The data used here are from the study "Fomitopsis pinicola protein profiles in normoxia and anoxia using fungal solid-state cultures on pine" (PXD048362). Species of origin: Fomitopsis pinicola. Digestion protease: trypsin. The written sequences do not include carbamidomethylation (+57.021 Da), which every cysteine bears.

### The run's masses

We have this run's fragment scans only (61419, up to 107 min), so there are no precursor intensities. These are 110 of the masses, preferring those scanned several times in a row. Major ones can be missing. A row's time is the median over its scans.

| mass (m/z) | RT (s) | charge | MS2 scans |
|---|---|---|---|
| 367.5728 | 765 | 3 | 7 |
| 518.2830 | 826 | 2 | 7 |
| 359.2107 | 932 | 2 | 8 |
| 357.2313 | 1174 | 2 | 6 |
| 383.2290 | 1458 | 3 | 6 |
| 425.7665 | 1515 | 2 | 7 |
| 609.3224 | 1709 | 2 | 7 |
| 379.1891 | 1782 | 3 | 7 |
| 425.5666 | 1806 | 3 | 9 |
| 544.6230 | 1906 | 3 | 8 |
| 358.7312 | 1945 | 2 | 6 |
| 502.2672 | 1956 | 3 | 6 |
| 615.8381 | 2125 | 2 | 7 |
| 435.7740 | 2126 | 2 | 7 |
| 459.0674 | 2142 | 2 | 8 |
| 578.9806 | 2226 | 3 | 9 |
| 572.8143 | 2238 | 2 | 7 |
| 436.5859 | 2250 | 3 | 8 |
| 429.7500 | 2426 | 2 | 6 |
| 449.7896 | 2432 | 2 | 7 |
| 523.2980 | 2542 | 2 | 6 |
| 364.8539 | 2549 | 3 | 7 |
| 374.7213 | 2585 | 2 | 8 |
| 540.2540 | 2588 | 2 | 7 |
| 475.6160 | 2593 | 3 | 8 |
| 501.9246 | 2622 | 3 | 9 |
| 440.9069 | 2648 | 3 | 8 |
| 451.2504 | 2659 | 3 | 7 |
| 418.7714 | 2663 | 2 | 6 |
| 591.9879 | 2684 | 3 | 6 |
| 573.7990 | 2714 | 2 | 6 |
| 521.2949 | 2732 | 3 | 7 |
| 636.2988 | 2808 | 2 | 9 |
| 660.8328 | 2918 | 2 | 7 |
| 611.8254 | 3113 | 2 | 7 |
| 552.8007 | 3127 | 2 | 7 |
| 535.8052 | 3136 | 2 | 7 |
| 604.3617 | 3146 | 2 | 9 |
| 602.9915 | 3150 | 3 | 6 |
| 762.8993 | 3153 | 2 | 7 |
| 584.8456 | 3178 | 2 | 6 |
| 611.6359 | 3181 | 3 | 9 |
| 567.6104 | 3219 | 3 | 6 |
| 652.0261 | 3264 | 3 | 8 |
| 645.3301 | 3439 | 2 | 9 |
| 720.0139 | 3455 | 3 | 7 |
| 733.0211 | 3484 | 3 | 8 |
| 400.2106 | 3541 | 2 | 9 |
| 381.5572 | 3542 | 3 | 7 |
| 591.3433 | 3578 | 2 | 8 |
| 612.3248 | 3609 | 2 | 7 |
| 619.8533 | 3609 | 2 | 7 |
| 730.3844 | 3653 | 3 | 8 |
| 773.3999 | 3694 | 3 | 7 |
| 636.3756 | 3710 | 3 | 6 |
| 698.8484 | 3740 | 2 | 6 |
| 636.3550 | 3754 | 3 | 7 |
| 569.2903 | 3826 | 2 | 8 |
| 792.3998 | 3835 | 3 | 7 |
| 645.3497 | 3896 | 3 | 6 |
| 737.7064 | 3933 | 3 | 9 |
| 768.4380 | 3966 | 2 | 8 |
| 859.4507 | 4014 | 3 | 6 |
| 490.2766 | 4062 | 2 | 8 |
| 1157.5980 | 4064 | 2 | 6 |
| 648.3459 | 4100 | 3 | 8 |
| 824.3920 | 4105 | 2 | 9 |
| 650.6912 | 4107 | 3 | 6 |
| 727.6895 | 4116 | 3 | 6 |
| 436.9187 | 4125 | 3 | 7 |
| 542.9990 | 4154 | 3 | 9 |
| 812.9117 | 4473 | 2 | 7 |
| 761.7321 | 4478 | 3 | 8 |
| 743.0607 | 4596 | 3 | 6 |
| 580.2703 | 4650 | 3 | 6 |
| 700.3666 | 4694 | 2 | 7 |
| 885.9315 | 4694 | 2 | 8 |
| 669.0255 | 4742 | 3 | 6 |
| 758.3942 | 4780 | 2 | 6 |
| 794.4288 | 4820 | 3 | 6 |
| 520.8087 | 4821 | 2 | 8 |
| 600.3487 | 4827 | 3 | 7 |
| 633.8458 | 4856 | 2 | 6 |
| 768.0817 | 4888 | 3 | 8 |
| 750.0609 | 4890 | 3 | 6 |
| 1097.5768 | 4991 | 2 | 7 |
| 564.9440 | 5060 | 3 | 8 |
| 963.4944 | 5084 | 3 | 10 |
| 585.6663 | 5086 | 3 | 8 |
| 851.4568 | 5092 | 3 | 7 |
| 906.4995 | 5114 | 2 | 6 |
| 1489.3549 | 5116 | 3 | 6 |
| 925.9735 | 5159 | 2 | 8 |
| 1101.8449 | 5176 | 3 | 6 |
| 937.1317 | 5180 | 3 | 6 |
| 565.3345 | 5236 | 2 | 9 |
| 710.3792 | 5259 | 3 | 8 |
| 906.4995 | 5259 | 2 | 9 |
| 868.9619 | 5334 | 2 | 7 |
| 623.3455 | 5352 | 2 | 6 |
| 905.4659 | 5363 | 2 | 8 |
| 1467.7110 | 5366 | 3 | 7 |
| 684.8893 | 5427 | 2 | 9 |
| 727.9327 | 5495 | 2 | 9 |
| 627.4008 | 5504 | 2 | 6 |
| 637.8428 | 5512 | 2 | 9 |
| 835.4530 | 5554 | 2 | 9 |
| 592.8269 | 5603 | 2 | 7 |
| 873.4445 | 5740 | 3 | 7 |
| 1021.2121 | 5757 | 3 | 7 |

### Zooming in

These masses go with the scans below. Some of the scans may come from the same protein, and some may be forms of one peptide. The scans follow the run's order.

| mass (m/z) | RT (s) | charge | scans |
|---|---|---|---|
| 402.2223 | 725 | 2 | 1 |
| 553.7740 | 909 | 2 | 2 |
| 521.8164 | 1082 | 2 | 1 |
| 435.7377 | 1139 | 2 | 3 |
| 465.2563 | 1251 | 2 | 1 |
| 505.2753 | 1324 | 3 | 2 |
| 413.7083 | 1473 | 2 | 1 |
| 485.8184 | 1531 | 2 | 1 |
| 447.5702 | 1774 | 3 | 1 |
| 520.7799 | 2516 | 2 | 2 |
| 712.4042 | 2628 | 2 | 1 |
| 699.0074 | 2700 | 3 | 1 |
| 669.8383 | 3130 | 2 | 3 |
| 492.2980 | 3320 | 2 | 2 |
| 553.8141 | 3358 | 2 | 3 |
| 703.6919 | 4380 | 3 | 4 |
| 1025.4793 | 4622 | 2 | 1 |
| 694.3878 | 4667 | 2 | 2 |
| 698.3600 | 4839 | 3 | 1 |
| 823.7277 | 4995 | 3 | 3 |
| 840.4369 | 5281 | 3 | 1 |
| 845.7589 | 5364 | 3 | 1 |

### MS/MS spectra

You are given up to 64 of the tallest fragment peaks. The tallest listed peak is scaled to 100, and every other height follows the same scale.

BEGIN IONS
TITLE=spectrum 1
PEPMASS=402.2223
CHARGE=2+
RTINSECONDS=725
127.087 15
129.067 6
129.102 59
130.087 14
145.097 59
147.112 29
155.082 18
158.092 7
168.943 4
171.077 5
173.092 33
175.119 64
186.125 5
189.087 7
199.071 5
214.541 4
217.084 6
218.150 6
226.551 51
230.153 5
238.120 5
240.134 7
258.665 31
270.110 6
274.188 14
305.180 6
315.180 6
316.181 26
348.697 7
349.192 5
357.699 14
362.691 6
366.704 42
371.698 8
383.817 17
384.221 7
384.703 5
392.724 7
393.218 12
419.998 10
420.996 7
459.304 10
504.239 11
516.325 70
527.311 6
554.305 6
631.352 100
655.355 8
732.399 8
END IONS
Fragment ions:
175.119 y1 +R
274.188 y2 +V
459.304 y4 +GK
230.153 y4++
516.325 y5 +G
258.665 y5++
631.352 y6 +D
316.181 y6++
732.399 y7 +T
366.704 y7++
173.092 b2 +AT
158.092 y1-NH3
357.699 y7-H2O++
155.082 b2-H2O
270.110 b3-H2O
145.097 a2
393.218 precursor-H2O++
186.125 int. GK
189.087 int. TD-CO
199.071 int. TD-H2O
217.084 int. TD
Potential peptides:
* ATDGGKVR: fairly confident
From: Rab GDP dissociation inhibitor (FOMPIDRAFT_1022074, S8G0J5, Fomitopsis schrenkii)

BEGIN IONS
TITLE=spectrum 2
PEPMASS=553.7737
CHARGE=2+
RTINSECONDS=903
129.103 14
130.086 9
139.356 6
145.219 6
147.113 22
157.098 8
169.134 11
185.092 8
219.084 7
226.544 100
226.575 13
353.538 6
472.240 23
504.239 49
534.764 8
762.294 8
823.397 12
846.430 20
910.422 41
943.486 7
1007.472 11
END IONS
Fragment ions:
147.113 y1 +K
823.397 y7
910.422 y8 +S
1007.472 y9 +P
504.239 y9++
129.103 y1-H2O
130.086 y1-NH3
472.240 y9-CH4SO++
169.134 a2
Potential peptides:
* VPSTEM[+15.9949]EAVK: fairly confident
From: Rab GDP dissociation inhibitor (FOMPIDRAFT_1022074, S8G0J5, Fomitopsis schrenkii)

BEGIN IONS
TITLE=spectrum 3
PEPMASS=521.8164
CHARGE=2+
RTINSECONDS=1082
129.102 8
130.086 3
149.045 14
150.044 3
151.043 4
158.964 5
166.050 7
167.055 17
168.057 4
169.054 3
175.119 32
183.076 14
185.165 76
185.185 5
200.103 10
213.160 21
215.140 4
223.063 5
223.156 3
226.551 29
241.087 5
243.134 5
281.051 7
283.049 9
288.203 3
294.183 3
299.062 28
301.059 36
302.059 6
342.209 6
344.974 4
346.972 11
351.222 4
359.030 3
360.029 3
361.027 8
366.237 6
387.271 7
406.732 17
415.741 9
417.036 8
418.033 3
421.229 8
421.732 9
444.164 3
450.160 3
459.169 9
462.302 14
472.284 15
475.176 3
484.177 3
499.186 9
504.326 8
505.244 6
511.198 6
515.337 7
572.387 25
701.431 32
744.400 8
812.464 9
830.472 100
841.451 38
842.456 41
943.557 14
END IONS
Fragment ions:
175.119 y1 +R
288.203 y2 +I
387.271 y3 +V
572.387 y5 +GK
701.431 y6 +E
351.222 y6++
830.472 y7 +E
415.741 y7++
943.557 y8 +I
472.284 y8++
213.160 b2 +VI
812.464 y7-H2O
406.732 y7-H2O++
185.165 a2
215.140 int. IE-CO
243.134 int. IE
Potential peptides:
* VIEEGKVIR: confident
From: Rab GDP dissociation inhibitor (FOMPIDRAFT_1022074, S8G0J5, Fomitopsis schrenkii)

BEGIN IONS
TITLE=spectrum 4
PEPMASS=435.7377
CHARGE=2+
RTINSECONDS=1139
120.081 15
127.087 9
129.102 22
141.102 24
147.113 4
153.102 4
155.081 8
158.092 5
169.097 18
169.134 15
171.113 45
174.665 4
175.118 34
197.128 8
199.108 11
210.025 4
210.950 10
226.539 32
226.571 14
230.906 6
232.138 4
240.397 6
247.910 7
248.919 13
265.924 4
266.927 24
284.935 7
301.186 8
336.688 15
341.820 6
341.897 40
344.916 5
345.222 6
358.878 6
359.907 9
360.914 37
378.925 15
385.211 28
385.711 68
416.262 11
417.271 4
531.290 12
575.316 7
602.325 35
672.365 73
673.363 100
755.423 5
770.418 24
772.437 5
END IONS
Fragment ions:
175.118 y1 +R
232.138 y2 +G
345.222 y3 +L
575.316 y5 +TE
672.365 y6 +P
336.688 y6++
385.211 y7++ +P
199.108 b2 +TP
158.092 y1-NH3
171.113 a2
Potential peptides:
* TPPTELGR: confident
From: Rab GDP dissociation inhibitor (FOMPIDRAFT_1022074, S8G0J5, Fomitopsis schrenkii)

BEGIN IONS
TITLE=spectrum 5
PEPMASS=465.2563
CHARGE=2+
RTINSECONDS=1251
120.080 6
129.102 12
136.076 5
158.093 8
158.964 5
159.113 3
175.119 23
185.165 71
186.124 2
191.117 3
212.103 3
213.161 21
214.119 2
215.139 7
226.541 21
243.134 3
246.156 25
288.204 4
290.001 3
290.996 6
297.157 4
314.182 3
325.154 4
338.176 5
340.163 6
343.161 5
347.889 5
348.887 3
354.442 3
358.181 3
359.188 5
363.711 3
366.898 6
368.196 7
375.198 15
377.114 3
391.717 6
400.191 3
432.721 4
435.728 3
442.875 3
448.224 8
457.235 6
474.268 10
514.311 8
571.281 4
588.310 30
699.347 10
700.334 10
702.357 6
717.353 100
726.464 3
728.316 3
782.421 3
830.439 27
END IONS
Fragment ions:
175.119 y1 +R
246.156 y2 +A
375.198 y3 +E
474.268 y4 +V
588.310 y5 +N
717.353 y6 +E
830.439 y7 +L
213.161 b2 +VL
158.093 y1-NH3
571.281 y5-NH3
699.347 y6-H2O
700.334 y6-NH3
185.165 a2
186.124 int. NV-CO
214.119 int. NV
215.139 int. LE-CO
243.134 int. LE
325.154 int. ENV-H2O
343.161 int. ENV
Potential peptides:
* VLENVEAR: confident
From: 4-aminobutyrate aminotransferase (FOMPIDRAFT_38932, S8G2K4, Fomitopsis schrenkii)

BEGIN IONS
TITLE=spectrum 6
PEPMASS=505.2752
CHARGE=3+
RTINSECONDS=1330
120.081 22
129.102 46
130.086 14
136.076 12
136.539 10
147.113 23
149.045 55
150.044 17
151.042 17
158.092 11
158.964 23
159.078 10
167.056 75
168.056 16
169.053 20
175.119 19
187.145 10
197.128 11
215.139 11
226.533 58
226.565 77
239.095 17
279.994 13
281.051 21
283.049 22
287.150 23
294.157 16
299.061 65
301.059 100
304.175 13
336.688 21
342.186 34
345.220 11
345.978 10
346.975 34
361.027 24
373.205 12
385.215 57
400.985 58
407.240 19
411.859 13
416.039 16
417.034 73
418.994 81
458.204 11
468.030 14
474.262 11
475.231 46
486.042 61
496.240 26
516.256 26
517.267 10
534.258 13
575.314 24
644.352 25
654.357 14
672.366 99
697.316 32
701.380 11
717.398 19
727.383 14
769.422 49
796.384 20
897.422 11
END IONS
Against scan 4, this peptide measures about 643.34 Da heavier. Recurring here: that scan's y1, y3, y5, y6, y6++ and y7++.
Fragment ions:
175.119 y1 +R
345.220 y3 +LG
474.262 y4 +E
575.314 y5 +T
672.366 y6 +P
336.688 y6++
769.422 y7 +P
385.215 y7++
304.175 b2 +FR
516.256 b4 +PD
644.352 b5 +K
373.205 b6++ +T
158.092 y1-NH3
654.357 y6-H2O
287.150 b2-NH3
727.383 b6-H2O
120.081 Imm-F
Potential peptides:
* FRPDKTPPTELGR: confident
From: Rab GDP dissociation inhibitor (FOMPIDRAFT_1022074, S8G0J5, Fomitopsis schrenkii)

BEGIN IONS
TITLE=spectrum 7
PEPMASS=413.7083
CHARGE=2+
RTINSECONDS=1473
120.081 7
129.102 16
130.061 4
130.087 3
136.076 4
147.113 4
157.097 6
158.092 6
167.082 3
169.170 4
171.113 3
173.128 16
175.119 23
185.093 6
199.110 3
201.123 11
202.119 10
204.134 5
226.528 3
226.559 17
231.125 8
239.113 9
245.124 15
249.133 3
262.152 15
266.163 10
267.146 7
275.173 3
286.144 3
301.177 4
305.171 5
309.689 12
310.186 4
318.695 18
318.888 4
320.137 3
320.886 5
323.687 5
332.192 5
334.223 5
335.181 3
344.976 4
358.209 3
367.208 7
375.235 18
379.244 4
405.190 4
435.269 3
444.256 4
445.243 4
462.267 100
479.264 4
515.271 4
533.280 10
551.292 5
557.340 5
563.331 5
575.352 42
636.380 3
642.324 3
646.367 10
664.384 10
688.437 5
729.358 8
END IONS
Fragment ions:
147.113 y1 +K
204.134 y2 +G
275.173 y3 +A
332.192 y4 +G
479.264 y5 +F
642.324 y6 +Y
729.358 y7 +S
185.093 b2 +PS
129.102 y1-H2O
130.087 y1-NH3
167.082 b2-H2O
157.097 a2
405.190 precursor-NH3++
120.081 Imm-F
136.076 Imm-Y
Potential peptides:
* PSYFGAGK: fairly confident
From: Rab GDP dissociation inhibitor (FOMPIDRAFT_1022074, S8G0J5, Fomitopsis schrenkii)

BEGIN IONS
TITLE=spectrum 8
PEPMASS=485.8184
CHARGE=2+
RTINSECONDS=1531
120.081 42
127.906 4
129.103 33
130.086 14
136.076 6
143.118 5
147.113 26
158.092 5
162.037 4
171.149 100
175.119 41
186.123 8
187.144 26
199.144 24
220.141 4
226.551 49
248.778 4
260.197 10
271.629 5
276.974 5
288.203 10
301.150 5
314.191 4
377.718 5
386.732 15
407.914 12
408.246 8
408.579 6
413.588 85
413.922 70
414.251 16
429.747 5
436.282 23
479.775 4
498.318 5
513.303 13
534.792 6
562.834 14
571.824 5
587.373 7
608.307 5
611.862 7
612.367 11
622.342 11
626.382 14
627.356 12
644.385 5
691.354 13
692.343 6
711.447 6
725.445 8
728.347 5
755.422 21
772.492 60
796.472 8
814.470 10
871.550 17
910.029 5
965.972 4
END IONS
Fragment ions:
147.113 y1 +K
260.197 y2 +L
587.373 y5 +DLV
772.492 y7 +GK
871.550 y8 +V
436.282 y8++
199.144 b2 +VV
612.367 b6
711.447 b7 +V
129.103 y1-H2O
130.086 y1-NH3
171.149 a2
301.150 int. GKD
Potential peptides:
* VVGKDLVLK: confident
From: Rab GDP dissociation inhibitor (FOMPIDRAFT_1022074, S8G0J5, Fomitopsis schrenkii)

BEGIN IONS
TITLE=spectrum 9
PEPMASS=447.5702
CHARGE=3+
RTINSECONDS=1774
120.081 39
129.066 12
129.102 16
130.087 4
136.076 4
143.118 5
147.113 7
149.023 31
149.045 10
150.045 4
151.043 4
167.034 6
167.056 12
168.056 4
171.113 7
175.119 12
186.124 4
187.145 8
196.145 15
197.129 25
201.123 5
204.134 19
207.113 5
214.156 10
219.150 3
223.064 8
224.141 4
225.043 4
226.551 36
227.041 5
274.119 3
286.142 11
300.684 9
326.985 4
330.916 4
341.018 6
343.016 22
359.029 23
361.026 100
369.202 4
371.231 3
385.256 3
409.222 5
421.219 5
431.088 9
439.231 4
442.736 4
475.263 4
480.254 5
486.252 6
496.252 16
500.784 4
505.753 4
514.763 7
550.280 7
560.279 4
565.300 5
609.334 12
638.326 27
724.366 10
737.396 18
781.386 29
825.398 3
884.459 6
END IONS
Fragment ions:
147.113 y1 +K
204.134 y2 +G
475.263 y4 +RD
638.326 y5 +Y
737.396 y6 +V
369.202 y6++
884.459 y7 +F
442.736 y7++
486.252 y8++ +S
514.763 y9++ +G
550.280 y10++ +A
129.102 y1-H2O
130.087 y1-NH3
186.124 y2-H2O
505.753 y9-H2O++
224.141 b2-H2O
439.231 b5-H2O
560.279 b10-H2O++
214.156 a2
120.081 Imm-F
136.076 Imm-Y
Potential peptides:
* QIAGSFVYRDGK: confident
From: Rab GDP dissociation inhibitor (FOMPIDRAFT_1022074, S8G0J5, Fomitopsis schrenkii)
Likely interfering peptide: LGDISYAR, charge 2, m/z 447.74; its peaks: b2 171.113, y1 175.119, b3 286.142, y3 409.222, y4 496.252, y5 609.334, y6 724.366, y7 781.386

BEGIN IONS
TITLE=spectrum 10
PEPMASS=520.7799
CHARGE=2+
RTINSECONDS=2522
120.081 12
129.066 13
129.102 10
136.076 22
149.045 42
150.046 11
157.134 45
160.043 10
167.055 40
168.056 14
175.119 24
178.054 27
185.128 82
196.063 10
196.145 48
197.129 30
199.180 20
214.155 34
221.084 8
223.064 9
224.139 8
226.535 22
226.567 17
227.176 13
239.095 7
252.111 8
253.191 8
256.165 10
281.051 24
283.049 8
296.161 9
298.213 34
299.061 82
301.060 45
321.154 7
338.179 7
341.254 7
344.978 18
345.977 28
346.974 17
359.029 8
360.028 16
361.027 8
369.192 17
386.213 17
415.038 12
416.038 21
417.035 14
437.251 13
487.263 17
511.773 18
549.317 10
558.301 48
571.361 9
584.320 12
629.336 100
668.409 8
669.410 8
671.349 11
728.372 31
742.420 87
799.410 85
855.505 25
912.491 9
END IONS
Compared with scan 9, this peptide measures about 300.14 Da lighter. Shifted by that mass: that scan's y4 to 175.119 (y1 here), y5 to 338.179 (y2 here), y6 to 437.251 (y3 here), y7 to 584.320 (y4 here).
Fragment ions:
175.119 y1 +R
338.179 y2 +Y
437.251 y3 +V
584.320 y4 +F
671.349 y5 +S
728.372 y6 +G
799.410 y7 +A
912.491 y8 +I
321.154 y2-NH3
224.139 b2-H2O
296.161 b3-NH3
214.155 a2
511.773 precursor-H2O++
120.081 Imm-F
136.076 Imm-Y
Potential peptides:
* QIAGSFVYR: confident
From: Rab GDP dissociation inhibitor (FOMPIDRAFT_1022074, S8G0J5, Fomitopsis schrenkii)
Likely interfering peptide: ALILAATPNR, charge 2, m/z 520.32; its peaks: b2 185.128, b3 298.213, y3 386.213, y4 487.263, y5 558.301, y6 629.336, y7 742.420, y8 855.505

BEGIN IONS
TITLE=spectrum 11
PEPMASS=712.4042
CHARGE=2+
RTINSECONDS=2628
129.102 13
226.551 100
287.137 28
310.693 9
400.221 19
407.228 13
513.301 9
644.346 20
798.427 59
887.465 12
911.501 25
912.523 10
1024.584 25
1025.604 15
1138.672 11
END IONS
Fragment ions:
798.427 y7
911.501 y8 +I
1024.584 y9 +I
287.137 b3 +SAQ
400.221 b4 +I
513.301 b5 +I
Potential peptides:
* SAQIIIPQNQVGR: fairly confident
From: Rab GDP dissociation inhibitor (FOMPIDRAFT_1022074, S8G0J5, Fomitopsis schrenkii)

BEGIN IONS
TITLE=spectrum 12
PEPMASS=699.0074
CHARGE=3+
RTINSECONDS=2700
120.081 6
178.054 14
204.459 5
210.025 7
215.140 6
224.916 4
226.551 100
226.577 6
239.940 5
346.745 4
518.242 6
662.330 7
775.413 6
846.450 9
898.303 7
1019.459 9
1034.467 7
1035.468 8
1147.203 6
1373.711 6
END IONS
Fragment ions:
1019.459 y9
662.330 b5
775.413 b6 +I
846.450 b7 +A
Potential peptides:
* RNDIYIAMVSSTHNVCSK: tentative
From: Rab GDP dissociation inhibitor (FOMPIDRAFT_1022074, S8G0J5, Fomitopsis schrenkii), if the peptide is right

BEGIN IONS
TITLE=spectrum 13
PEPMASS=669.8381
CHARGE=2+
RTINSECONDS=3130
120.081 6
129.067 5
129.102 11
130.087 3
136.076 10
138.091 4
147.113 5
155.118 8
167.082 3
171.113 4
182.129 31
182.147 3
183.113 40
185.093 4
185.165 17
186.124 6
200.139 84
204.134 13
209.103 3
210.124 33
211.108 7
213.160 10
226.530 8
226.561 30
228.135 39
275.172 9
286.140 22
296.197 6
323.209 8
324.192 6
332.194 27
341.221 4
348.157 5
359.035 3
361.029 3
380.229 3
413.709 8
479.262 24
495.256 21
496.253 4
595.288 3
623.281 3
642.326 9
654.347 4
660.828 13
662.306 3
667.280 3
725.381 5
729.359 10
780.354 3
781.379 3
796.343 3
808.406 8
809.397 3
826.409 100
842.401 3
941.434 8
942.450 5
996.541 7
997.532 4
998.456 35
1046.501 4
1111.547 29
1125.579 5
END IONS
Against scan 7, the neutral mass is about 512.26 Da heavier. The peaks in common include that scan's y1, y2, y3, y4, y5, y6 and y7.
Fragment ions:
147.113 y1 +K
204.134 y2 +G
275.172 y3 +A
332.194 y4 +G
479.262 y5 +F
642.326 y6 +Y
729.359 y7 +S
826.409 y8 +P
413.709 y8++
941.434 y9 +D
998.456 y10 +G
1111.547 y11 +I
228.135 b2 +QV
341.221 b3 +I
129.102 y1-H2O
130.087 y1-NH3
186.124 y2-H2O
808.406 y8-H2O
210.124 b2-H2O
211.108 b2-NH3
323.209 b3-H2O
324.192 b3-NH3
380.229 b4-H2O
495.256 b5-H2O
842.401 b8-H2O
1046.501 b10-H2O
200.139 a2
660.828 precursor-H2O++
129.067 int. GA
167.082 int. PS-H2O
171.113 int. IG
185.093 int. PS
185.165 int. VI-CO
213.160 int. VI
286.140 int. IGD
348.157 int. PSY
623.281 int. PSYFGA
120.081 Imm-F
136.076 Imm-Y
Potential peptides:
* QVIGDPSYFGAGK: confident
From: Rab GDP dissociation inhibitor (FOMPIDRAFT_1022074, S8G0J5, Fomitopsis schrenkii)

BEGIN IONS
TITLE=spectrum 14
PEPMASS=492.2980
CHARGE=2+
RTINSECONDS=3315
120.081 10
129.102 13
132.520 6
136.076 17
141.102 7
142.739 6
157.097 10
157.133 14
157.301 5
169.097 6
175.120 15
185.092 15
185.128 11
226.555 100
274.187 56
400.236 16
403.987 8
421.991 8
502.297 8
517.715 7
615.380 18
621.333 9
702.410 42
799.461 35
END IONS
Fragment ions:
175.120 y1 +R
274.187 y2 +V
502.297 y4 +LD
615.380 y5 +I
702.410 y6 +S
799.461 y7 +P
400.236 y7++
185.128 b2 +IA
157.133 a2
141.102 int. AP-CO
157.097 int. PS-CO
169.097 int. AP
185.092 int. PS
Potential peptides:
* IAPSILDVR: confident
From: 4-aminobutyrate aminotransferase (FOMPIDRAFT_38932, S8G2K4, Fomitopsis schrenkii)

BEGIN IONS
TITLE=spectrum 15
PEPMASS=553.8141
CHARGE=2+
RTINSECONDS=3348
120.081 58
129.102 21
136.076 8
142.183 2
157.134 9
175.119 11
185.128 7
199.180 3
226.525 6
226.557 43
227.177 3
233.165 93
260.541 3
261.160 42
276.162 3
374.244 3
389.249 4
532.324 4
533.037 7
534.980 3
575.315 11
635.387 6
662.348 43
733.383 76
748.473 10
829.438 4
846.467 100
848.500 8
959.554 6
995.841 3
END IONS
Fragment ions:
175.119 y1 +R
389.249 y3 +LT
575.315 y5 +GE
662.348 y6 +S
733.383 y7 +A
846.467 y8 +I
959.554 y9 +I
261.160 b2 +FI
374.244 b3 +I
829.438 y8-NH3
233.165 a2
157.134 int. IA-CO
185.128 int. IA
199.180 int. II-CO
227.177 int. II
120.081 Imm-F
Potential peptides:
* FIIASGELTR: confident
From: Rab GDP dissociation inhibitor (FOMPIDRAFT_1022074, S8G0J5, Fomitopsis schrenkii)

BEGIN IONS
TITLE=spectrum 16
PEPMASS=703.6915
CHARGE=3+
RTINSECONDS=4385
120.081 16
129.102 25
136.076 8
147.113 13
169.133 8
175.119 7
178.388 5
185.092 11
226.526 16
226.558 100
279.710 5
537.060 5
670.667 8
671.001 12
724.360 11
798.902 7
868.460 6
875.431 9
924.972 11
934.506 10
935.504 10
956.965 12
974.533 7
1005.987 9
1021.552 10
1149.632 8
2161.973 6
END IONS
Fragment ions:
147.113 y1 +K
724.360 y6
934.506 y8 +PL
1021.552 y9 +S
1149.632 y10 +K
956.965 y17++
670.667 y18+++ +P
129.102 y1-H2O
924.972 y17-CH4SO++
169.133 a2
120.081 Imm-F
671.001 y18+++ M+1
935.504 y8 M+1
Potential peptides:
* VPSTEM[+15.9949]EAVKSPLMGLFEK: fairly confident
From: Rab GDP dissociation inhibitor (FOMPIDRAFT_1022074, S8G0J5, Fomitopsis schrenkii)

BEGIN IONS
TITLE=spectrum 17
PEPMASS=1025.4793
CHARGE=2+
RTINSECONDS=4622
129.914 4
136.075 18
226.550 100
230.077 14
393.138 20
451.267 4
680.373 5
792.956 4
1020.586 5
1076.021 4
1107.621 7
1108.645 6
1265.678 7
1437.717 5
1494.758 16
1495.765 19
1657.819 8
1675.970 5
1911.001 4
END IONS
Fragment ions:
451.267 y3 +LYR
680.373 y5 +TQ
1020.586 y8 +LNL
1107.621 y9 +S
1265.678 y11 +SA
1494.758 y14 +GGD
1657.819 y15 +Y
230.077 b2 +ND
393.138 b3 +Y
136.075 Imm-Y
1495.765 y14 M+1
Potential peptides:
* NDYYGGDSASLNLTQLYR: confident
From: Rab GDP dissociation inhibitor (FOMPIDRAFT_1022074, S8G0J5, Fomitopsis schrenkii)

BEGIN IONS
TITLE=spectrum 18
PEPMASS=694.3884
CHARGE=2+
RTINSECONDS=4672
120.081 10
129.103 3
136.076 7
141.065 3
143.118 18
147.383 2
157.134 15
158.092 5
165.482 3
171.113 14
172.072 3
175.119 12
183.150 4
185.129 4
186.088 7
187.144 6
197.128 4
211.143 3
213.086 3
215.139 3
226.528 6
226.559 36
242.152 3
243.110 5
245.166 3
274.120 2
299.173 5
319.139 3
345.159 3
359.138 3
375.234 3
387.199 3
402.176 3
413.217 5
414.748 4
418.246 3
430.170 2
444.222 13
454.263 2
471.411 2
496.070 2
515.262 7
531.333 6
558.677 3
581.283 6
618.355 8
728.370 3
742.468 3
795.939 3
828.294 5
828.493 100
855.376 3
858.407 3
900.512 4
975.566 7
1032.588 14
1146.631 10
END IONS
Fragment ions:
175.119 y1 +R
375.234 y3 +IS
531.333 y5 +GV
618.355 y6 +S
828.493 y8 +PL
414.748 y8++
975.566 y9 +F
1032.588 y10 +G
1146.631 y11 +N
171.113 b2 +GL
242.152 b3 +A
413.217 b5 +NG
158.092 y1-NH3
143.118 a2
157.134 int. LA-CO
172.072 int. NG
183.150 int. PL-CO
185.129 int. LA
186.088 int. AN
211.143 int. PL
243.110 int. ANG
299.173 int. LAN
319.139 int. NGF
454.263 int. PLSGV
120.081 Imm-F
Potential peptides:
* GLANGFPLSGVISR: confident
From: 4-aminobutyrate aminotransferase (FOMPIDRAFT_38932, S8G2K4, Fomitopsis schrenkii)

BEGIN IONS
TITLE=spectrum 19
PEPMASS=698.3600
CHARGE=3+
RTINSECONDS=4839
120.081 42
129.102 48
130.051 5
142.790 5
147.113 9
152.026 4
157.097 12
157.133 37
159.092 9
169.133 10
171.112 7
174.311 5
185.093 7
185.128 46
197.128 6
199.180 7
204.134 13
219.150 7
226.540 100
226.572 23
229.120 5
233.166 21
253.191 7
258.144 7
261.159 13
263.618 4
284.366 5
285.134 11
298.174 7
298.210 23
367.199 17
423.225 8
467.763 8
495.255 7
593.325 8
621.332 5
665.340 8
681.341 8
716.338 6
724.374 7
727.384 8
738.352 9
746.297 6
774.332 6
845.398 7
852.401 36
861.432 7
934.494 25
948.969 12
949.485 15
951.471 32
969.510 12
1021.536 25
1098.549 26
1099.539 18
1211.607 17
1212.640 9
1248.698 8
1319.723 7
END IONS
Compared with scan 16, the neutral mass is about 15.99 Da lighter. The peaks in common include scan 16's y1, y6, y8 and y9. Moved by the same mass, divided by the ion's charge: scan 16's y17++ to 948.969, y18+++ to 665.340.
Fragment ions:
147.113 y1 +K
423.225 y3 +FE
593.325 y5 +GL
724.374 y6 +M
934.494 y8 +PL
467.763 y8++
1021.536 y9 +S
1248.698 y11 +VK
1319.723 y12 +A
948.969 y17++
665.340 y18+++ +P
197.128 b2 +VP
774.332 b7
129.102 y1-H2O
258.144 y2-H2O
367.199 b4-H2O
169.133 a2
298.174 int. SPL
120.081 Imm-F
Potential peptides:
* VPSTEMEAVKSPLMGLFEK: confident
From: Rab GDP dissociation inhibitor (FOMPIDRAFT_1022074, S8G0J5, Fomitopsis schrenkii)

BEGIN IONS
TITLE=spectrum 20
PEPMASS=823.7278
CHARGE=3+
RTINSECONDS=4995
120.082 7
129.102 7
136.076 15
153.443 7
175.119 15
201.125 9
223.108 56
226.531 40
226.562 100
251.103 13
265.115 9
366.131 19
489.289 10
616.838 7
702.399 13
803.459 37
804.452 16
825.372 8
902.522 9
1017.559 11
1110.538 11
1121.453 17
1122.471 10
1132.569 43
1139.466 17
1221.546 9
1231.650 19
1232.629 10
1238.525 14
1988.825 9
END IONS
Fragment ions:
175.119 y1 +R
489.289 y3 +WK
702.399 y5 +NV
803.459 y6 +T
902.522 y7 +V
1017.559 y8 +D
1132.569 y9 +D
1231.650 y10 +V
251.103 b2 +SY
366.131 b3 +D
1139.466 b10
1238.525 b11 +V
1121.453 b10-H2O
223.108 a2
201.125 int. TV
120.082 Imm-F
136.076 Imm-Y
Potential peptides:
* SYDATSHFETVVDDVTNVWKR: confident
From: Rab GDP dissociation inhibitor (FOMPIDRAFT_1022074, S8G0J5, Fomitopsis schrenkii)

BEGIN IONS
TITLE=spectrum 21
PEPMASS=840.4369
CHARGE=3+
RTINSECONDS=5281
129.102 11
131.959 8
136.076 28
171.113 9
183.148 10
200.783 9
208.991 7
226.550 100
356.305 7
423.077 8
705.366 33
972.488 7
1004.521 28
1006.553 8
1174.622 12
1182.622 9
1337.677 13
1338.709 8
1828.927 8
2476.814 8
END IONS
Fragment ions:
705.366 y6
1004.521 y9 +GEL
1174.622 y11 +GL
1337.677 y12 +Y
972.488 b8
1182.622 b10 +PL
136.076 Imm-Y
Potential peptides:
* YGKSPYIYPLYGLGELPQSFAR: tentative
From: Rab GDP dissociation inhibitor (FOMPIDRAFT_1022074, S8G0J5, Fomitopsis schrenkii), if the peptide is right

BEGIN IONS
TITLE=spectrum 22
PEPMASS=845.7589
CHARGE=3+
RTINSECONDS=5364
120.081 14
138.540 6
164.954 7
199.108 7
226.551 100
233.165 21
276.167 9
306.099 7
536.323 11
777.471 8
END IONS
Fragment ions:
276.167 y2 +TR
536.323 y4 +FI
777.471 y6 +QI
233.165 a2
120.081 Imm-F
Potential peptides:
* FISVSSLYTPTSSGESDQIFITR: tentative
From: Rab GDP dissociation inhibitor (FOMPIDRAFT_1022074, S8G0J5, Fomitopsis schrenkii), if the peptide is right

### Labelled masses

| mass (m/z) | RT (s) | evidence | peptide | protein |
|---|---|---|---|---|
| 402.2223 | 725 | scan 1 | ATDGGKVR | Rab GDP dissociation inhibitor (S8G0J5) |
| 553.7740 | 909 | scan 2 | VPSTEM[+15.9949]EAVK | Rab GDP dissociation inhibitor (S8G0J5) |
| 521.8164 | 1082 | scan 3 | VIEEGKVIR | Rab GDP dissociation inhibitor (S8G0J5) |
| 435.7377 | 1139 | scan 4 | TPPTELGR | Rab GDP dissociation inhibitor (S8G0J5) |
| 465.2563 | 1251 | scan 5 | VLENVEAR | 4-aminobutyrate aminotransferase (S8G2K4) |
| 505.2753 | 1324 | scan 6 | FRPDKTPPTELGR | Rab GDP dissociation inhibitor (S8G0J5) |
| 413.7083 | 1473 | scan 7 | PSYFGAGK | Rab GDP dissociation inhibitor (S8G0J5) |
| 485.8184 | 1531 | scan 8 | VVGKDLVLK | Rab GDP dissociation inhibitor (S8G0J5) |
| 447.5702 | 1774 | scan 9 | QIAGSFVYRDGK | Rab GDP dissociation inhibitor (S8G0J5) |
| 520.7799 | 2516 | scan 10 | QIAGSFVYR | Rab GDP dissociation inhibitor (S8G0J5) |
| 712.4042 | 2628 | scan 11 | SAQIIIPQNQVGR | Rab GDP dissociation inhibitor (S8G0J5) |
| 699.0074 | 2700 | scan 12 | RNDIYIAMVSSTHNVCSK (uncertain) | Rab GDP dissociation inhibitor (S8G0J5), if the peptide is right |
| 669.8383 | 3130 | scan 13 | QVIGDPSYFGAGK | Rab GDP dissociation inhibitor (S8G0J5) |
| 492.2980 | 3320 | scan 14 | IAPSILDVR | 4-aminobutyrate aminotransferase (S8G2K4) |
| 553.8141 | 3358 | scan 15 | FIIASGELTR | Rab GDP dissociation inhibitor (S8G0J5) |
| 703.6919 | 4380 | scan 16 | VPSTEM[+15.9949]EAVKSPLMGLFEK | Rab GDP dissociation inhibitor (S8G0J5) |
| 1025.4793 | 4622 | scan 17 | NDYYGGDSASLNLTQLYR | Rab GDP dissociation inhibitor (S8G0J5) |
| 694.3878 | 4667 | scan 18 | GLANGFPLSGVISR | 4-aminobutyrate aminotransferase (S8G2K4) |
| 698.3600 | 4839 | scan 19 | VPSTEMEAVKSPLMGLFEK | Rab GDP dissociation inhibitor (S8G0J5) |
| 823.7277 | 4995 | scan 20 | SYDATSHFETVVDDVTNVWKR | Rab GDP dissociation inhibitor (S8G0J5) |
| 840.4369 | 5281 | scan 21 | YGKSPYIYPLYGLGELPQSFAR (uncertain) | Rab GDP dissociation inhibitor (S8G0J5), if the peptide is right |
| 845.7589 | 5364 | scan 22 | FISVSSLYTPTSSGESDQIFITR (uncertain) | Rab GDP dissociation inhibitor (S8G0J5), if the peptide is right |

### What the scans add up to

- Scans 1, 2, 3, 4, 6, 7, 8, 9, 10, 11, 13, 15, 16, 17, 19 and 20: 15 peptides of Rab GDP dissociation inhibitor (FOMPIDRAFT_1022074, S8G0J5, Fomitopsis schrenkii). These scans cover residues 36-53, 55-67, 79-88, 103-114, 118-136, 279-308, 325-337 and 412-441 of its 449 residues. Scans 12, 21 and 22 may belong here too.
- Scans 5, 14 and 18: 3 peptides of 4-aminobutyrate aminotransferase (FOMPIDRAFT_38932, S8G2K4, Fomitopsis schrenkii). These scans cover residues 280-293, 331-338 and 355-363 of its 449 residues.